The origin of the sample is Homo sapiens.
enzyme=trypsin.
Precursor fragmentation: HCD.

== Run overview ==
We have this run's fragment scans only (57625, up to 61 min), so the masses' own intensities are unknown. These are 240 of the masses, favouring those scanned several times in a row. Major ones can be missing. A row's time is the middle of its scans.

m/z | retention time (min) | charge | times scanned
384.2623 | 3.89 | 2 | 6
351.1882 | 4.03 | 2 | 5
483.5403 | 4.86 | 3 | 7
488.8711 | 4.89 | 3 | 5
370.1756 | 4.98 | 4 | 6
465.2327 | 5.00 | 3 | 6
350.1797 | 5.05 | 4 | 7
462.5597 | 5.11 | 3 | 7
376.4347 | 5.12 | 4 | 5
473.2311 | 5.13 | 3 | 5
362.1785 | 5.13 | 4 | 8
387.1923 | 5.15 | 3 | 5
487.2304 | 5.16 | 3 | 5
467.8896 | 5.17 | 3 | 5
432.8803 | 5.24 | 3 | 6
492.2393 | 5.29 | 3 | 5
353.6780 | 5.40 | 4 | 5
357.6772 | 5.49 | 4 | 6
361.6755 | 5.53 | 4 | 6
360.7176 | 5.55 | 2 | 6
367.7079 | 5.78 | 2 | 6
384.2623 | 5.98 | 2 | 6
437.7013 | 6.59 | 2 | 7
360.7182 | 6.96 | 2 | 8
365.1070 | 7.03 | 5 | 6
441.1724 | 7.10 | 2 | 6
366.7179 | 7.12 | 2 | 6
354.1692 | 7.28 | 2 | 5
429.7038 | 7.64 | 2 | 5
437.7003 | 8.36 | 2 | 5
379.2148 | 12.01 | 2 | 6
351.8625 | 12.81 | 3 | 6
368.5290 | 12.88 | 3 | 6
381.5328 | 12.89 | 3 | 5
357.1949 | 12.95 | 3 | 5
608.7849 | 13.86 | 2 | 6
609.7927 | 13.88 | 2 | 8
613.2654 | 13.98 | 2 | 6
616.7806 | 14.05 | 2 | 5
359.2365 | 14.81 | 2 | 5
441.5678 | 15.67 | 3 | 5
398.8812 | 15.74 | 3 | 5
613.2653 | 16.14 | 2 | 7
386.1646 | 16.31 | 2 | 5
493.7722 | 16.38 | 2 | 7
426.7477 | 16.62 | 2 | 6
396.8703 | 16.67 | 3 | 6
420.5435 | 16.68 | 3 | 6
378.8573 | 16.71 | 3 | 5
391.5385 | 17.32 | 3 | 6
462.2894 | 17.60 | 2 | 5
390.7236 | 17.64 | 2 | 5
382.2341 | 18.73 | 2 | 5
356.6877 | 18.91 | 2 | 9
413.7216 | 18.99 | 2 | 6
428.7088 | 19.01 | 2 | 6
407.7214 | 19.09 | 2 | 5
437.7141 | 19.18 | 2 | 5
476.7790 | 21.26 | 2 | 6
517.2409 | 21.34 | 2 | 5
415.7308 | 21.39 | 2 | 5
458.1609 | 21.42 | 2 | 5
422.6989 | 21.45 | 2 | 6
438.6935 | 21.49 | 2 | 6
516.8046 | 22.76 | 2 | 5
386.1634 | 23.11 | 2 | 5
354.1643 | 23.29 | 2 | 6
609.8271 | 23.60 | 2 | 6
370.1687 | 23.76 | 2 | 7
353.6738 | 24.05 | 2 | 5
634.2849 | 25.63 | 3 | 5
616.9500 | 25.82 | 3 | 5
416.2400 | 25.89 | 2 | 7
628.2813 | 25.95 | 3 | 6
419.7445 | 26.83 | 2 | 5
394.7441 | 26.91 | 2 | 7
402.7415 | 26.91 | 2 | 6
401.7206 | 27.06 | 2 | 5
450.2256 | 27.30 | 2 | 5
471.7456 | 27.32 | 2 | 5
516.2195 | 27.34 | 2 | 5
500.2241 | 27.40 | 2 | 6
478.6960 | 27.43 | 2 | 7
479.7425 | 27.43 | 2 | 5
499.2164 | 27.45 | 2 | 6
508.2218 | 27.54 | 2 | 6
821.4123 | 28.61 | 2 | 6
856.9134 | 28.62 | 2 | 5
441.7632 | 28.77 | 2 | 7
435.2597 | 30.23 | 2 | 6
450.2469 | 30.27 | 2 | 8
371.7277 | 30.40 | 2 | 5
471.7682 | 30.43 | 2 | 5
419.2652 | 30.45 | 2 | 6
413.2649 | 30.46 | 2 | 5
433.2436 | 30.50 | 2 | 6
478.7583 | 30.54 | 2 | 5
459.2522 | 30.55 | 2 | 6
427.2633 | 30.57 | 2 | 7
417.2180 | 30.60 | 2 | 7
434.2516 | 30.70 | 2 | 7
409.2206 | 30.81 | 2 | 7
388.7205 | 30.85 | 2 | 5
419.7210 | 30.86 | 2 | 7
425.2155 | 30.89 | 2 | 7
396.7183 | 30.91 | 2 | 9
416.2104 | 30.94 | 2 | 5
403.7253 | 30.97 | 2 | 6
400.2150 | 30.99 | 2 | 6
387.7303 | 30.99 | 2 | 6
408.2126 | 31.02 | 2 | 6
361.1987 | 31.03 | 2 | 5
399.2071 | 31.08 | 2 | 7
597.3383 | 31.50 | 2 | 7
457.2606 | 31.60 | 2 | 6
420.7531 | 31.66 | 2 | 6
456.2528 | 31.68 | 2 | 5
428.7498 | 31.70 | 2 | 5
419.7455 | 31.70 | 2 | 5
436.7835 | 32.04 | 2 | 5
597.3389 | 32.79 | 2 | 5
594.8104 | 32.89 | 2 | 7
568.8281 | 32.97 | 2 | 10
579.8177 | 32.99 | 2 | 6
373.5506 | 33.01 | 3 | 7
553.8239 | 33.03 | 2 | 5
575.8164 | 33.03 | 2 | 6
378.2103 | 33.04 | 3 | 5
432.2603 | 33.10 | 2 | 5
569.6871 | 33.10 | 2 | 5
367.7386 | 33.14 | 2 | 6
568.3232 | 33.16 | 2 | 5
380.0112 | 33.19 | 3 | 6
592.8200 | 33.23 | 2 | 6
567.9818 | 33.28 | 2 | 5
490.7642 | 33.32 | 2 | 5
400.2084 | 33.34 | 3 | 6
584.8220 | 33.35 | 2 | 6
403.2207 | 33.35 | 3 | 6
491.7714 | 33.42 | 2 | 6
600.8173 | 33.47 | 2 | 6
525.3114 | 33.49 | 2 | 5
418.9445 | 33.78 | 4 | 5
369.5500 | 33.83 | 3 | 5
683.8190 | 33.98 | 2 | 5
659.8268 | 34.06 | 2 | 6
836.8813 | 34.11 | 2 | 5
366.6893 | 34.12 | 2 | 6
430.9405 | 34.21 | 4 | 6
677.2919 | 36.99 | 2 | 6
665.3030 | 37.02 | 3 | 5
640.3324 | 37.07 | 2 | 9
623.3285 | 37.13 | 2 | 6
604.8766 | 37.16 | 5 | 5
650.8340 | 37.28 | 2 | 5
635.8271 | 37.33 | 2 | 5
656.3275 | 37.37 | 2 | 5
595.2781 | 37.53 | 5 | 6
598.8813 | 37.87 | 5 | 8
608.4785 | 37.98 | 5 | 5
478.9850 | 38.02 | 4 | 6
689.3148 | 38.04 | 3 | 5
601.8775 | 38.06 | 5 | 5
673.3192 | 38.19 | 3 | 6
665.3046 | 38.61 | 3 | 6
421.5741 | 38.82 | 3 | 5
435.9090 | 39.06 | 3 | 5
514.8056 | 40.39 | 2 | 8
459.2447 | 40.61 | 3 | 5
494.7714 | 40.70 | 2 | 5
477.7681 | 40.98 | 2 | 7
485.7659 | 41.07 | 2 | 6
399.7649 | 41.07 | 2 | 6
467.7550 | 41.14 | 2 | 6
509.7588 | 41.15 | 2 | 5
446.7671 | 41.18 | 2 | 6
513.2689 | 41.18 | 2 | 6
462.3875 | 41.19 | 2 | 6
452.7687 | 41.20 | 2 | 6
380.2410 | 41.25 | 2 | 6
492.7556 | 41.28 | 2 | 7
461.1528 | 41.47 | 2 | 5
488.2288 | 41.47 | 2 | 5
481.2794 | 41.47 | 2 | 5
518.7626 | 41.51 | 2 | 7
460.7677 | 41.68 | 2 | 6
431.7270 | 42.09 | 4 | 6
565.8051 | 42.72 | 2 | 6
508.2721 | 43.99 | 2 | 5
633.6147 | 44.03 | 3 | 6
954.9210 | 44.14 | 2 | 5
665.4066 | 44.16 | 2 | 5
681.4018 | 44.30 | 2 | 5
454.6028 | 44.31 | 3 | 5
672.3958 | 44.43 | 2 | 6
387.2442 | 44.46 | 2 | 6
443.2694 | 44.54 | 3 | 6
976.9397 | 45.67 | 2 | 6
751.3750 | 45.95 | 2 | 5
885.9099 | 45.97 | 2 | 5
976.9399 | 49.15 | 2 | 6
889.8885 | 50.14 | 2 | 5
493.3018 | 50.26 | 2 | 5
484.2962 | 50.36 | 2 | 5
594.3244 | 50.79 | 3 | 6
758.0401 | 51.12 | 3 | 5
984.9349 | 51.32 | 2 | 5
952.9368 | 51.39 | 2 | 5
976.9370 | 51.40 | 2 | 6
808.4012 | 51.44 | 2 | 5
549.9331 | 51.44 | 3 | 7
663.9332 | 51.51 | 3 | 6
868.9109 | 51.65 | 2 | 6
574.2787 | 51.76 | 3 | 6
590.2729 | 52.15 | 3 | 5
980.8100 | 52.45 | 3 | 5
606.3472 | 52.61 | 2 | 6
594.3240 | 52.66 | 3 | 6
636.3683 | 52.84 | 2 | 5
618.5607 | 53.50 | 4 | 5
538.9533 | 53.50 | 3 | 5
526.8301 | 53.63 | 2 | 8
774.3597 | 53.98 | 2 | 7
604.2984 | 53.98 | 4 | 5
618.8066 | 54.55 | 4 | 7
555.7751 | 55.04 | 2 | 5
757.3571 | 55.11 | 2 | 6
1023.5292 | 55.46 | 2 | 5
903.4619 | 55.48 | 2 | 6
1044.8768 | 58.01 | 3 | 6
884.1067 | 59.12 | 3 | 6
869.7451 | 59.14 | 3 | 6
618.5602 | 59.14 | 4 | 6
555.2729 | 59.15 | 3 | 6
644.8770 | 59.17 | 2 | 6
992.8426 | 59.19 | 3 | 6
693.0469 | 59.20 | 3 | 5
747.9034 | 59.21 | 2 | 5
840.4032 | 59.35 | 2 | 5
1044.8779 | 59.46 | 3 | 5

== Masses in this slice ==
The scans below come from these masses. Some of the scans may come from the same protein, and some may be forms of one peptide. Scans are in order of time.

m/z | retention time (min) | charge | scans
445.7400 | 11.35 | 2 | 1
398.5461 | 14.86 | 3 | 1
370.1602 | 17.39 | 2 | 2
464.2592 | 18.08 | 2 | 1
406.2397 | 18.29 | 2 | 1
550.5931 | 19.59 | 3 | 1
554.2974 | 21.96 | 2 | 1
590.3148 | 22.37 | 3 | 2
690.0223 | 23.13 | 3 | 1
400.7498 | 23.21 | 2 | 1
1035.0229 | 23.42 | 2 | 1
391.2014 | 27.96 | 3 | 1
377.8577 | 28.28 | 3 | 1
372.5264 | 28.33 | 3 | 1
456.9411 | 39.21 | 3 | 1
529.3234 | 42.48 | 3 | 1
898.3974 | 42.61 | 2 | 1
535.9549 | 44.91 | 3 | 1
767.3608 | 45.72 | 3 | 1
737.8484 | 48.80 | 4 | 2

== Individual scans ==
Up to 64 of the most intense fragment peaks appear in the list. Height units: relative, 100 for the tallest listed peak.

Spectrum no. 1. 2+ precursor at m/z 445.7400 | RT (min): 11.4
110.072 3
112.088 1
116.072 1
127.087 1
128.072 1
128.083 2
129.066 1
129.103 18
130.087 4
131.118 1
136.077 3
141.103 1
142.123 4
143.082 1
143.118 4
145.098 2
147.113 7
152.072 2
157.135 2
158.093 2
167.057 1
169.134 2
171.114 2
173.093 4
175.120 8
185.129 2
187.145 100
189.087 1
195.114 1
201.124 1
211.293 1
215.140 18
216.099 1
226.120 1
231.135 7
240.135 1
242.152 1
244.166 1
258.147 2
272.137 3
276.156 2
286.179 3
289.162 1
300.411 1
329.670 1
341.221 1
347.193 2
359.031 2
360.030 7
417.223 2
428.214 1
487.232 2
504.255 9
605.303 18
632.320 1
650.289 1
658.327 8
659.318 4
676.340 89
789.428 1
Fragment assignments:
a2	187.145
y6	676.340
b2	215.140
y5	605.303
y4	504.255
y1	175.120
y6-H2O	658.327
y6-NH3	659.318
internal-AT	173.093
b3	286.179
y2-NH3	272.137
internal-IA	185.129
y3	417.223
y4-NH3	487.232
internal-AT-CO	145.098
internal-IA-CO	157.135
y1-NH3	158.093
y2	289.162
imm(R-NH3)	112.088
y6-H2O++	329.670
y7	789.428
internal-SQ	216.099
internal-TS	189.087
Ranked matches:
1. TIATSQNR (confident, 99%)
From: Prohibitin-2 (PHB2, Q99623)

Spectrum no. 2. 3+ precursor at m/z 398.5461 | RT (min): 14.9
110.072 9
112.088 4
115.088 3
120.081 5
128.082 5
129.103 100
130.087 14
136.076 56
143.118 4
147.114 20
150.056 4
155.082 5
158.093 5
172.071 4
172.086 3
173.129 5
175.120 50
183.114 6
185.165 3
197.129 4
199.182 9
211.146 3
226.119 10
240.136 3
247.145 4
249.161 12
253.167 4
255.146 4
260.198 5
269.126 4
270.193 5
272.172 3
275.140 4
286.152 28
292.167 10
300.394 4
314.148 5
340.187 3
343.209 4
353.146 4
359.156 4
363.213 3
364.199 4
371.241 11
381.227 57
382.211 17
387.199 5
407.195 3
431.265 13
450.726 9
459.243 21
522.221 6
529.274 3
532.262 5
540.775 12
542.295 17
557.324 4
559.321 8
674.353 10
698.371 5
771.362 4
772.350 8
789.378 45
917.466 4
Fragment assignments:
y1-H2O	129.103
imm(Y)	136.076
y7	789.378
y8++	459.243
y1	147.114
y5-NH3	542.295
y1-NH3	130.087
y4	431.265
a2	249.161
y9++	540.775
y6	674.353
y8-NH3++	450.726
y7-NH3	772.350
y5	559.321
internal-YKDN(deam)	522.221
y2	260.198
y9-NH3++	532.262
y8	917.466
y7-H2O	771.362
internal-KDN(deam)	359.156
internal-YKD	407.195
Ranked matches:
1. LYKDN(deam)QGNLK (probable, 95%)
From: 17S U2 SnRNP complex component HTATSF1 (HTATSF1, O43719)

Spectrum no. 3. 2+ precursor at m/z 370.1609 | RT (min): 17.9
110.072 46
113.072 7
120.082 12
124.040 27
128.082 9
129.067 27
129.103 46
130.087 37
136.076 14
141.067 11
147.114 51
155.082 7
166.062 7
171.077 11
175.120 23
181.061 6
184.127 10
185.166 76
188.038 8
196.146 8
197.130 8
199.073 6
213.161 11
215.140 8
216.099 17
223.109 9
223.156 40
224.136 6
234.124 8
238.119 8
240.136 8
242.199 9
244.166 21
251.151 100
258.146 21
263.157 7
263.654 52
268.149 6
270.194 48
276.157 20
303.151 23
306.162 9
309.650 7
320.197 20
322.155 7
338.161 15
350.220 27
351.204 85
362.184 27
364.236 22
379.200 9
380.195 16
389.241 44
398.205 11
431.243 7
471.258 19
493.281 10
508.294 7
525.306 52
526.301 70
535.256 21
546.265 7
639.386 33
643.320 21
Fragment assignments:
y1	147.114
y1-H2O	129.103
y1-NH3	130.087
y5	535.256
y2	244.166
y5-CH4SO	471.258
parent-CH4SO++	338.161
b2-CH4SO	141.067
Ranked matches:
1. GM(ox)GSM(ox)PK (probable, 90%)
From: Coronin-1B (CORO1B, Q9BR76)

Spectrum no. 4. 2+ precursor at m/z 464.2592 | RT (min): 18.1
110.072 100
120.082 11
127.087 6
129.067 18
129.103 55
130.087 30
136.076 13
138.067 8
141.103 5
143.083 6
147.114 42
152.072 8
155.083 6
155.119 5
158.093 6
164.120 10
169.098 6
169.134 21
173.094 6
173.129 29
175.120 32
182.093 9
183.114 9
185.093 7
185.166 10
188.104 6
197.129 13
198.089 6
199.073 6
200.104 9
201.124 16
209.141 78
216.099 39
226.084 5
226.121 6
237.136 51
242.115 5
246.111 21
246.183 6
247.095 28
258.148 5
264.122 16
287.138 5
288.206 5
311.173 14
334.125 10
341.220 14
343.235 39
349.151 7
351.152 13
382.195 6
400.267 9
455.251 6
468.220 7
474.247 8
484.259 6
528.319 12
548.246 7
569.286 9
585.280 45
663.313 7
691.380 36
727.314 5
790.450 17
Fragment assignments: no assignments
Ranked matches: no reliable match

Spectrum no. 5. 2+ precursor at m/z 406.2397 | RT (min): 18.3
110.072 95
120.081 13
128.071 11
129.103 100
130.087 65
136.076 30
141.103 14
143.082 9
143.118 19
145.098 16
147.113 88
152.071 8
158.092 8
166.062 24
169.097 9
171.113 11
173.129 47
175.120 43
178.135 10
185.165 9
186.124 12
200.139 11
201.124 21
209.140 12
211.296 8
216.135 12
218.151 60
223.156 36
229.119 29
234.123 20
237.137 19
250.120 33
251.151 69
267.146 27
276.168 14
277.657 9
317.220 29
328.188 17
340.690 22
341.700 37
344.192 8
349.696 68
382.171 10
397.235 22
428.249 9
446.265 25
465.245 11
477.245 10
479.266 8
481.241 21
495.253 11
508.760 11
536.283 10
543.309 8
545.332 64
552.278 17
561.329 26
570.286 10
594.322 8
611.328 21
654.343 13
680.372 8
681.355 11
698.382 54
Fragment assignments:
y1-H2O	129.103
imm(H)	110.072
y1	147.113
y6++	349.696
y1-NH3	130.087
y5	545.332
y2	218.151
y6	698.382
internal-VE	229.119
y3	317.220
b2	267.146
y4	446.265
y6-H2O++	340.690
parent-H2O++	397.235
internal-H(ox)VEV	481.241
y2-NH3	201.124
internal-VA-CO	143.118
internal-VEV	328.188
b4	495.253
y2-H2O	200.139
internal-VA	171.113
y6-NH3	681.355
internal-H(ox)VE	382.171
b4-H2O	477.245
y4-H2O	428.249
b5	594.322
y6-H2O	680.372
Ranked matches:
1. LH(ox)VEVAK (likely, 75%)
2. something else (unlikely, 25%)
From: 17S U2 SnRNP complex component HTATSF1 (HTATSF1, O43719), if the peptide is right

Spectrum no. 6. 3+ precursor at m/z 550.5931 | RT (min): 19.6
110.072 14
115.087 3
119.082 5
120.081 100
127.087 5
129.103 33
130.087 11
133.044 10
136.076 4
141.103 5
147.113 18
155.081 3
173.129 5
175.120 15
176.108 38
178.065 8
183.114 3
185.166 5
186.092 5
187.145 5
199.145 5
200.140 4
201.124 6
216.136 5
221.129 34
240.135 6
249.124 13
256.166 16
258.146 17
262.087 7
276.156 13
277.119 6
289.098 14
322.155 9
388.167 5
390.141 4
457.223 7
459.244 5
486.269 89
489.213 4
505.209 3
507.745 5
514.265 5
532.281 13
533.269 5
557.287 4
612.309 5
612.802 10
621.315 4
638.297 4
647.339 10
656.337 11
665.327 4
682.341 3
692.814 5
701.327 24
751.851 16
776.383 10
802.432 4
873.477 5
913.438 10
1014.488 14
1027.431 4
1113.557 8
Fragment assignments:
imm(F)	120.081
a2	221.129
y1-H2O	129.103
y12++	701.327
y1	147.113
y2-H2O	258.146
y13++	751.851
imm(H)	110.072
y9	1014.488
internal-C(cam)Q	289.098
y2	276.156
b2	249.124
y1-NH3	130.087
y8	913.438
imm(C(cam))	133.044
y6	647.339
y7	776.383
y11-NH3++	612.802
y10	1113.557
y8++	457.223
internal-TC(cam)	262.087
internal-VT	201.124
y9++	507.745
y12-NH3++	692.814
internal-VT-CO	173.129
y4-NH3	459.244
y11-H2O++	612.309
internal-C(cam)QV	388.167
y11++	621.315
y10++	557.287
internal-TC(cam)QV	489.213
internal-VT-H2O	183.114
Ranked matches:
1. FTC(cam)QVTHEGNTVEK (confident, 99%)

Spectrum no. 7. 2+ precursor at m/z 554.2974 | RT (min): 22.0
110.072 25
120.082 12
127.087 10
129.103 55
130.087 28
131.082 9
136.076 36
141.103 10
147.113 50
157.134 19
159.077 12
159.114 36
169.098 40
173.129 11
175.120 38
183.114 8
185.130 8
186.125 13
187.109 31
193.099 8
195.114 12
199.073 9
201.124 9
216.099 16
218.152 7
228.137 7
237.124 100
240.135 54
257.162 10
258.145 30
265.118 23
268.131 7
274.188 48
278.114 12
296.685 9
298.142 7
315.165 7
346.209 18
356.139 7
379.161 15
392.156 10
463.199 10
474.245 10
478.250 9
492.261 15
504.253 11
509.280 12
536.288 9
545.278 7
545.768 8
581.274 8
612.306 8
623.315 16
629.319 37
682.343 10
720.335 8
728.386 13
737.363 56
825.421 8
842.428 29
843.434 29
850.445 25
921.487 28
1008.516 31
Fragment assignments: no assignments
Ranked matches: unknown

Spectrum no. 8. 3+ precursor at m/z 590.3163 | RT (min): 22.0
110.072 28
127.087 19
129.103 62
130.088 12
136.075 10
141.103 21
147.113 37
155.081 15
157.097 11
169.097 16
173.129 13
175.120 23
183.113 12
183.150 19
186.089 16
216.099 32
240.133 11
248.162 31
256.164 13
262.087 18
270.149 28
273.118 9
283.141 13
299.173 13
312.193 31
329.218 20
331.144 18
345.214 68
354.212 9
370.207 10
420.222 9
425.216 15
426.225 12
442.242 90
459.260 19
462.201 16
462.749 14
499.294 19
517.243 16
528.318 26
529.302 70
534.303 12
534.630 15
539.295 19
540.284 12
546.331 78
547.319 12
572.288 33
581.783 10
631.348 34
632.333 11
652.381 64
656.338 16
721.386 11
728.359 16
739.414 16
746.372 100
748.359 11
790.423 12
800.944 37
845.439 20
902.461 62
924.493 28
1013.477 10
Fragment assignments:
y7	746.372
b5	442.242
y3	345.214
b7	652.381
y1-H2O	129.103
y9	902.461
y1	147.113
y6	631.348
internal-SQ	216.099
y2	248.162
b6++	270.149
b10	924.493
internal-AP-CO	141.103
y8	845.439
y4	459.260
b6	539.295
b8	739.414
y7-H2O	728.359
internal-AP	169.097
internal-AN	186.089
b5-NH3	425.216
b10++	462.749
internal-ANP	283.141
b2-NH3	183.113
y1-NH3	130.088
internal-GV	157.097
b8++	370.207
internal-SQG	273.118
Ranked matches:
1. KANGAPISQGVDTANPTK (confident, 99%)

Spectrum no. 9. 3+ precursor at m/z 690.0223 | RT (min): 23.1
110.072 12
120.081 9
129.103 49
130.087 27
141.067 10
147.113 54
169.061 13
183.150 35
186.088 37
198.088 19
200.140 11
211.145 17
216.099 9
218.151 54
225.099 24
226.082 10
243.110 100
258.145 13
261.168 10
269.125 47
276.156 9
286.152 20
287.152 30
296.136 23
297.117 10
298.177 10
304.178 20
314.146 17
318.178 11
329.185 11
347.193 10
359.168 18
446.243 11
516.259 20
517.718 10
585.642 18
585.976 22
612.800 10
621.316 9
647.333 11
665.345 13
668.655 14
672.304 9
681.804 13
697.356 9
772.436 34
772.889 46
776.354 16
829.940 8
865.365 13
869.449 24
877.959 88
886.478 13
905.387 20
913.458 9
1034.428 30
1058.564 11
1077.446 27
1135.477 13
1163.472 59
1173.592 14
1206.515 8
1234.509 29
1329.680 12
Fragment assignments:
b3	243.110
y17++	877.959
y1	147.113
y1-H2O	129.103
y15++	772.889
b2	186.088
internal-PI-CO	183.150
y7	772.436
y1-NH3	130.087
y8-NH3	869.449
b3-H2O	225.099
b4-H2O	296.136
a4	286.152
internal-SQ-H2O	198.088
b4	314.146
internal-PI	211.145
y11	1173.592
y13++	665.345
b2-NH3	169.061
y8	886.478
y13	1329.680
y3	318.178
y4	446.243
y6-H2O++	329.185
y10	1058.564
internal-PIS	298.177
b4-NH3	297.117
b3-NH3	226.082
internal-SQ	216.099
Ranked matches:
1. ANGAPISQGVDTANPTKQGNK (confident, 99%)
Likely also present: FRPDMEEEEAK (2+, m/z 690.81): y2 218.151, b2 304.178, y3 347.193, b4 516.259, y7 865.365, b7 905.387, b8 1034.428, y9 1077.446, b9 1163.472, b10 1234.509

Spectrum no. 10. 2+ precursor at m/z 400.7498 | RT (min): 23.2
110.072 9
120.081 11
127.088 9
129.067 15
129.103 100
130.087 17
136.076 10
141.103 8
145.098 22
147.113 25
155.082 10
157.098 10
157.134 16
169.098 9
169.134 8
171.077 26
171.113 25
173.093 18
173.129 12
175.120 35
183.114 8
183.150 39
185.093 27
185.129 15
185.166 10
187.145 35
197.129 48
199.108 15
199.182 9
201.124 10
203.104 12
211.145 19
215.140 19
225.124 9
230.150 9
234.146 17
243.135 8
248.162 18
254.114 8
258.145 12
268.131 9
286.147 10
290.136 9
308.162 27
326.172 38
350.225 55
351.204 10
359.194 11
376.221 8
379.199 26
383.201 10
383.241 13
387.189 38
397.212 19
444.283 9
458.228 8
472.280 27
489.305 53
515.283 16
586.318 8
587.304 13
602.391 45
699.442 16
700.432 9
Fragment assignments:
y1-H2O	129.103
y6++	350.225
y4	489.305
y5	602.391
y4-NH3	472.280
y1	147.113
a2	171.113
y2	248.162
y1-NH3	130.087
y6	699.442
b2	199.108
y3-NH3	359.194
y2-H2O	230.150
y3	376.221
Ranked matches:
1. TPLIQTK (confident, 99%)
From: Testis-expressed protein 48 (TEX48, A0A1B0GUV7)

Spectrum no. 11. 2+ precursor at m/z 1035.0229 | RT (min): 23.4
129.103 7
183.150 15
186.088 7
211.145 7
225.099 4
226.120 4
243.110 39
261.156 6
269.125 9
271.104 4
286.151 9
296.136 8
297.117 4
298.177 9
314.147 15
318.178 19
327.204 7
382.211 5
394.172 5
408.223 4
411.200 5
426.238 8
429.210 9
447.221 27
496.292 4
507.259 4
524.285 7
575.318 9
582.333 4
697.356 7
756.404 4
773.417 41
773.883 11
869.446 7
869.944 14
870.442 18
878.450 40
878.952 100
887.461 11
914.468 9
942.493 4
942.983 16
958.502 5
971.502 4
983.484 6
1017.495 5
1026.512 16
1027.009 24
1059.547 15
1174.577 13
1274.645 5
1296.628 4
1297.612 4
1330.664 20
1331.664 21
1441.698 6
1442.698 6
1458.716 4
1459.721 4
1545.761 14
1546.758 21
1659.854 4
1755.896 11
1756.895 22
Compared with scan 9, the neutral mass is about 0.99 Da heavier. Shared peaks include scan 9's b2, b3, b4 and y3. Moved by the same mass: that scan's y4 to 447.221, y7 to 773.417, y8 to 887.461, y10 to 1059.547, y11 to 1174.577.
Fragment assignments:
y7	773.417
y17++	878.450
b3	243.110
y4	447.221
parent-NH3++ isotope	1027.009
y17 isotope	1756.895
y15 isotope	1546.758
y13 isotope	1331.664
y13	1330.664
y3	318.178
y8-NH3	870.442
parent-NH3++	1026.512
y10	1059.547
internal-PI-CO	183.150
b4	314.147
y15	1545.761
y17-NH3++	869.944
y11	1174.577
y8	887.461
y17	1755.896
y5	575.318
internal-PIS	298.177
a4	286.151
y4-H2O	429.210
b4-H2O	296.136
internal-PISQ	426.238
y8-H2O	869.446
b6	524.285
b2	186.088
y1-H2O	129.103
internal-PI	211.145
internal-PTK	327.204
y14-NH3 isotope	1442.698
y14-NH3	1441.698
y2	261.156
b5-NH3	394.172
y9	958.502
b5	411.200
y14 isotope	1459.721
b3-H2O	225.099
b4-NH3	297.117
b6-NH3	507.259
internal-GAP	226.120
b14	1296.628
a6	496.292
y14	1458.716
Ranked matches:
1. ANGAPISQGVDTANPTKQ(deam)GNK (confident, 98%)

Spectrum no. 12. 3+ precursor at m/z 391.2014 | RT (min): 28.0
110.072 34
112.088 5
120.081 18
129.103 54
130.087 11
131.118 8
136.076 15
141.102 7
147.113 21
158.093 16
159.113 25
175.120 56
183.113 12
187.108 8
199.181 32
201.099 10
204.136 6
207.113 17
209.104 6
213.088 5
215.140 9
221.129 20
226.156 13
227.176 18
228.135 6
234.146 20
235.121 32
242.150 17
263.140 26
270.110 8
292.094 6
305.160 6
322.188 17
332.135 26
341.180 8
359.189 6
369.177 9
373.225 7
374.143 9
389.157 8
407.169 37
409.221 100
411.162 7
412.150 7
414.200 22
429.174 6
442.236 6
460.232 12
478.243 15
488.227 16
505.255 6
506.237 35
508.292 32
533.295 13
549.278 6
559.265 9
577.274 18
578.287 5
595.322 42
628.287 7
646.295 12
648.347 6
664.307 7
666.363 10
Fragment assignments:
y3	409.221
y1	175.120
y5	595.322
b4	407.169
b5	506.237
imm(H)	110.072
y4	508.292
b2	235.121
b3-H2O	332.135
internal-SV-CO	159.113
imm(F)	120.081
b6	577.274
y2	322.188
b5-H2O	488.227
y1-NH3	158.093
a5	478.243
y9-H2O++	460.232
b7-H2O	646.295
y6	666.363
b6-H2O	559.265
internal-PDGV	369.177
internal-PDG	270.110
internal-SV	187.108
b4-H2O	389.157
b7	664.307
internal-GVA	228.135
y6-H2O	648.347
y2-NH3	305.160
a6	549.278
internal-PD	213.088
imm(R-NH3)	112.088
Ranked matches:
1. HPDGVASVSFR (confident, 99%)
From: 17S U2 SnRNP complex component HTATSF1 (HTATSF1, O43719)

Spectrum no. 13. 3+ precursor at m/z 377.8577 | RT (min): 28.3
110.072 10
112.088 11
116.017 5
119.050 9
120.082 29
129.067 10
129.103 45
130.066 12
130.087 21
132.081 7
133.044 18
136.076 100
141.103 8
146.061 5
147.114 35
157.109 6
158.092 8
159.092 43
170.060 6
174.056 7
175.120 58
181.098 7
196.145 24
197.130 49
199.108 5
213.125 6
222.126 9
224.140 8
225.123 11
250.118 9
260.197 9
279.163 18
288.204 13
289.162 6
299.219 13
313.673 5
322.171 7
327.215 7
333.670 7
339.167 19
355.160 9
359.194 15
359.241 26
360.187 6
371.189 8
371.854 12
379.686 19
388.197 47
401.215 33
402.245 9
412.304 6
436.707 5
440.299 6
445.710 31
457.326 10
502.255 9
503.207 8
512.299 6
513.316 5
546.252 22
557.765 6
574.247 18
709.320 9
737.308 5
Fragment assignments:
y1	175.120
y5++	388.197
imm(W)	159.092
y3	401.215
y6++	445.710
b3-H2O	339.167
y5-NH3++	379.686
y4++	279.163
parent-H2O+++	371.854
imm(R-NH3)	112.088
b2-NH3	225.123
y7++	502.255
y1-NH3	158.092
b2-H2O	224.140
y1-H2O	157.109
y6-H2O++	436.707
Ranked matches:
1. QLDW(diox)RPER (probable, 90%)
From: 17S U2 SnRNP complex component HTATSF1 (HTATSF1, O43719)

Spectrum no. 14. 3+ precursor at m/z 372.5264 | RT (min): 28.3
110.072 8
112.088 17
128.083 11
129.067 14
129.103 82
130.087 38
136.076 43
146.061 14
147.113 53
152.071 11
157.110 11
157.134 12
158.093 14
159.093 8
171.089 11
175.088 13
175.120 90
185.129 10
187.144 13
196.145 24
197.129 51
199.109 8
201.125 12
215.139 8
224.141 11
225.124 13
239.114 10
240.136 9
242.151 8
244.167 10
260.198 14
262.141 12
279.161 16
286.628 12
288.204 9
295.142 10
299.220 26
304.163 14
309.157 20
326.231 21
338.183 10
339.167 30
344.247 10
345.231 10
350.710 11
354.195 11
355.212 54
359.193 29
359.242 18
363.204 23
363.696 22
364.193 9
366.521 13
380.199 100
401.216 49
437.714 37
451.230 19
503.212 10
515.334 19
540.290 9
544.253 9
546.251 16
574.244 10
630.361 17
Relative to scan 13, the neutral mass is about 15.99 Da lighter. The peaks in common include that scan's y1, y3 and y4++. Shifted by that mass, divided by the ion's charge: that scan's y5++ to 380.199, y6++ to 437.714.
Fragment assignments:
y5++	380.199
y1	175.120
y3	401.216
y6++	437.714
b3-H2O	339.167
imm(R-NH3)	112.088
y4++	279.161
y2	304.163
y1-NH3	158.093
parent-H2O+++	366.521
b2-NH3	225.124
y1-H2O	157.110
b2-H2O	224.141
y4-NH3	540.290
b2	242.151
imm(W)	159.093
Ranked matches:
1. QLDW(ox)RPER (probable, 90%)
From: 17S U2 SnRNP complex component HTATSF1 (HTATSF1, O43719)

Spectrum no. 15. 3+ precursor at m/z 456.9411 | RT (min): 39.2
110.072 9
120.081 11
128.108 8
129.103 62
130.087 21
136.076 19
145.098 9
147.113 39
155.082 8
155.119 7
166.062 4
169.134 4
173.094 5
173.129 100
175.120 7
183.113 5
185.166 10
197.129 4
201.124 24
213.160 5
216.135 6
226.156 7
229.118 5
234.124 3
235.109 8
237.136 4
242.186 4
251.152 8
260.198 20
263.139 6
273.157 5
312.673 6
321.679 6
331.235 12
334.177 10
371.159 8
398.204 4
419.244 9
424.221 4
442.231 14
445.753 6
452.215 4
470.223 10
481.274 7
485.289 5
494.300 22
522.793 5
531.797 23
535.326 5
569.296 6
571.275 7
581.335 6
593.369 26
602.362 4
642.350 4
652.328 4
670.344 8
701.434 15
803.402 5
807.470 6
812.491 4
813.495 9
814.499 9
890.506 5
Fragment assignments:
y1-H2O	129.103
y1	147.113
y1-NH3	130.087
y2	260.198
imm(F)	120.081
y10+++	419.244
imm(H)	110.072
b2	251.152
y4	535.326
y2-H2O	242.186
Ranked matches:
1. LHVEVAK(cam)FQLK (unlikely, 35%)
2. something else (likely, 65%)
From: 17S U2 SnRNP complex component HTATSF1 (HTATSF1, O43719), if the peptide is right

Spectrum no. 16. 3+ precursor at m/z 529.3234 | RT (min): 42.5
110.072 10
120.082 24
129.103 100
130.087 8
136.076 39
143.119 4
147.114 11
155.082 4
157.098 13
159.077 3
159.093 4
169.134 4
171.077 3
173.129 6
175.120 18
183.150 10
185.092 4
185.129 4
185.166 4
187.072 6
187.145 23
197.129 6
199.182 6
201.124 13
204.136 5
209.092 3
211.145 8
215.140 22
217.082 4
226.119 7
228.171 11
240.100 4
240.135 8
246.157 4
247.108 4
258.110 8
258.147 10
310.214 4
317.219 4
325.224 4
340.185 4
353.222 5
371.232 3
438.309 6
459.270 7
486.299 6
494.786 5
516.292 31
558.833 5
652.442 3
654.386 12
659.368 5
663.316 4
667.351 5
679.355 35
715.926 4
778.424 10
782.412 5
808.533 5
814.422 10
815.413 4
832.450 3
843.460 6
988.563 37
Fragment assignments:
a2	129.103
imm(Y)	136.076
y9	988.563
y6	679.355
y5	516.292
internal-TI-CO	187.145
internal-TI	215.140
y1	175.120
internal-VT	201.124
b2	157.098
internal-VK	228.171
b3	258.147
internal-PI-CO	183.150
y7	778.424
b3-H2O	240.135
internal-PI	211.145
y4	459.270
internal-TI-H2O	197.129
internal-VT-CO	173.129
internal-IVKP	438.309
y10++	558.833
y9++	494.786
b8	808.533
b4-H2O	353.222
y2	246.157
y6++	340.185
internal-VKP	325.224
internal-PIV	310.214
b4	371.232
Ranked matches:
1. GVTIVKPIVYGNVAR (confident, 99%)
From: YEATS domain-containing protein 4 (YEATS4, O95619)

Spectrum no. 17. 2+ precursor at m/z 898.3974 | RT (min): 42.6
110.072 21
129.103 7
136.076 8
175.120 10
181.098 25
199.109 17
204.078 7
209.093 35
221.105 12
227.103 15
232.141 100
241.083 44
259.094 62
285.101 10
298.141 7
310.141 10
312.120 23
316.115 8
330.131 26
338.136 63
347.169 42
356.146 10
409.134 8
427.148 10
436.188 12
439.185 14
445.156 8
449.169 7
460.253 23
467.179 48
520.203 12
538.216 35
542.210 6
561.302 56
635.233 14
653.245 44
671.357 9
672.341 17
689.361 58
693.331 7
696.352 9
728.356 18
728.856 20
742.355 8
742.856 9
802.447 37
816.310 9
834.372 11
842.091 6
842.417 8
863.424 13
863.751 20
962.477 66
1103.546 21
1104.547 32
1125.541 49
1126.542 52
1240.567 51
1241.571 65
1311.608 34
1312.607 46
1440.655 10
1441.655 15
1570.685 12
Fragment assignments: no assignments
Ranked matches: unknown

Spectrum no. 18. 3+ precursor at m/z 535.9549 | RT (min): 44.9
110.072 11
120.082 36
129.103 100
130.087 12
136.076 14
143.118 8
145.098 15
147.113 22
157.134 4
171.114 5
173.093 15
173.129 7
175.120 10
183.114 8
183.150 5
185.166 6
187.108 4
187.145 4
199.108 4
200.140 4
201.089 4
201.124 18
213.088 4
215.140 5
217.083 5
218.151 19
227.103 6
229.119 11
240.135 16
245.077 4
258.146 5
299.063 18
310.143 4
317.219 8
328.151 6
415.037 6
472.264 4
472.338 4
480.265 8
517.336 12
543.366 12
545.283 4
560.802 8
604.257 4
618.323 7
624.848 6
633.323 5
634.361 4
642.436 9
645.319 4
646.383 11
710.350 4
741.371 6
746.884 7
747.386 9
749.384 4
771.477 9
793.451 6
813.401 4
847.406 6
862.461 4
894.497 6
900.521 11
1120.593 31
Fragment assignments:
y1-H2O	129.103
imm(F)	120.082
y10	1120.593
y1	147.113
y2	218.151
a2	201.124
y5	517.336
y1-NH3	130.087
b2	229.119
y6	646.383
y13++ isotope	747.386
y10++	560.802
y3	317.219
y13++	746.884
y11++	624.848
internal-PET	328.151
y8	894.497
y7	793.451
b11++	645.319
b7	813.401
y2-H2O	200.140
internal-PET-H2O	310.143
Ranked matches:
1. IDEKPETFESLVAK (confident, 99%)
From: Kanadaptin (SLC4A1AP, Q9BWU0)
Likely also present: TAEEVAALIR (2+, m/z 536.81): b2 173.093, y1 175.120, y5 543.366, y6 642.436, y7 771.477, y8 900.521

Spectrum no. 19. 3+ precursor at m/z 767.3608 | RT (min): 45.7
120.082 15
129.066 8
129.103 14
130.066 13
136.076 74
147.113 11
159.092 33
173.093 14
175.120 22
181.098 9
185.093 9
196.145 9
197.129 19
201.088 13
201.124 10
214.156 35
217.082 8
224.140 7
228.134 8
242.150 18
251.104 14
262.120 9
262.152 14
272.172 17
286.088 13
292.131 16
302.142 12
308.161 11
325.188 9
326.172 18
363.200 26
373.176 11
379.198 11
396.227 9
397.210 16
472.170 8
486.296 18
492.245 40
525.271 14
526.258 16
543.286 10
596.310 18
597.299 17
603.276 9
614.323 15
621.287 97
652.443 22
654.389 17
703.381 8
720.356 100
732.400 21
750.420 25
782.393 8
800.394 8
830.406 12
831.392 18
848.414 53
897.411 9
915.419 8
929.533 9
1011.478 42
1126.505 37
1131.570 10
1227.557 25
Fragment assignments:
y6	720.356
y5	621.287
imm(Y)	136.076
y7	848.414
y8	1011.478
y4	492.245
y9	1126.505
a2	214.156
imm(W)	159.092
y3	363.200
y10	1227.557
y1	175.120
y7-NH3	831.392
b6-H2O	596.310
b2	242.150
b3-NH3	326.172
b5-NH3	526.258
internal-YQ	292.131
b4-NH3	397.210
b6	614.323
internal-TA	173.093
b5-H2O	525.271
y2	262.152
internal-AQ(deam)	201.088
y5-H2O++	302.142
y7-H2O	830.406
internal-TAQ(deam)A	373.176
b5	543.286
b3-H2O	325.188
b4-H2O	396.227
b8-H2O	897.411
y5-H2O	603.276
internal-QV	228.134
b7	800.394
internal-TD	217.082
b8	915.419
b7-H2O	782.393
b2-H2O	224.140
Ranked matches:
1. QITAQ(deam)AWDGTTDYQVEETSR (probable, 85%)
2. something else (unlikely, 15%)
From: 17S U2 SnRNP complex component HTATSF1 (HTATSF1, O43719)

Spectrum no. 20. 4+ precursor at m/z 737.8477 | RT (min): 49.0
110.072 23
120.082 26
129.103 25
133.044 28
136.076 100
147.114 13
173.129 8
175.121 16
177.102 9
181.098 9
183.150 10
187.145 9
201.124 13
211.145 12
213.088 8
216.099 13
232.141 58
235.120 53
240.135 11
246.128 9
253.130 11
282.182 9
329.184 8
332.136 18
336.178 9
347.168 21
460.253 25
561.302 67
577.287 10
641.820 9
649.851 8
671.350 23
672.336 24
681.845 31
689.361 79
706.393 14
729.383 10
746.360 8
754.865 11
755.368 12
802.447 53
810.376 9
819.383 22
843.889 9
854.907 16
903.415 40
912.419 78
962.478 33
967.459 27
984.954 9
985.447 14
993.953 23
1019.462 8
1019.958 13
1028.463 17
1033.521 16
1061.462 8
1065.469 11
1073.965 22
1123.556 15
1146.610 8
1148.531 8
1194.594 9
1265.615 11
Fragment assignments: no assignments
Ranked matches: no reliable match

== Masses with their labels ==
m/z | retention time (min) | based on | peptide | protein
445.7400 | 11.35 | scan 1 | TIATSQNR | PHB2
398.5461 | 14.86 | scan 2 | LYKDN(deam)QGNLK | HTATSF1
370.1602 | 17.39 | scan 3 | GM(ox)GSM(ox)PK | CORO1B
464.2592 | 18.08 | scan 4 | not assigned | -
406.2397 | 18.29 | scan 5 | LH(ox)VEVAK (uncertain) | HTATSF1, if the peptide is right
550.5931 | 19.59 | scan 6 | FTC(cam)QVTHEGNTVEK | -
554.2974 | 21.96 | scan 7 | not assigned | -
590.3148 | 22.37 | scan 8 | KANGAPISQGVDTANPTK | -
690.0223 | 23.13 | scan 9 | ANGAPISQGVDTANPTKQGNK | -
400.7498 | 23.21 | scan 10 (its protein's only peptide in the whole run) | TPLIQTK | TEX48 (rests on one peptide)
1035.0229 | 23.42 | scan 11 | ANGAPISQGVDTANPTKQ(deam)GNK | -
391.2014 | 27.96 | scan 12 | HPDGVASVSFR | HTATSF1
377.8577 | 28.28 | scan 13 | QLDW(diox)RPER | HTATSF1
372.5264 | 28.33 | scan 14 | QLDW(ox)RPER | HTATSF1
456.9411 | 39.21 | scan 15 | LHVEVAK(cam)FQLK (only a guess) | HTATSF1, if the peptide is right
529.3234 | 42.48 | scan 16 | GVTIVKPIVYGNVAR | YEATS4
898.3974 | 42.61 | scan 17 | not assigned | -
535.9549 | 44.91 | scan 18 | IDEKPETFESLVAK | SLC4A1AP
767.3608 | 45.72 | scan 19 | QITAQ(deam)AWDGTTDYQVEETSR | HTATSF1
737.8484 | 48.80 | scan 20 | not assigned | -

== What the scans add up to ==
- Scans 2, 12, 13, 14 and 19: 4 peptides of 17S U2 SnRNP complex component HTATSF1 (HTATSF1, O43719). These scans cover residues 172-181, 246-253, 310-320 and 341-360 of its 755 residues. Scans 5 and 15 may belong here too.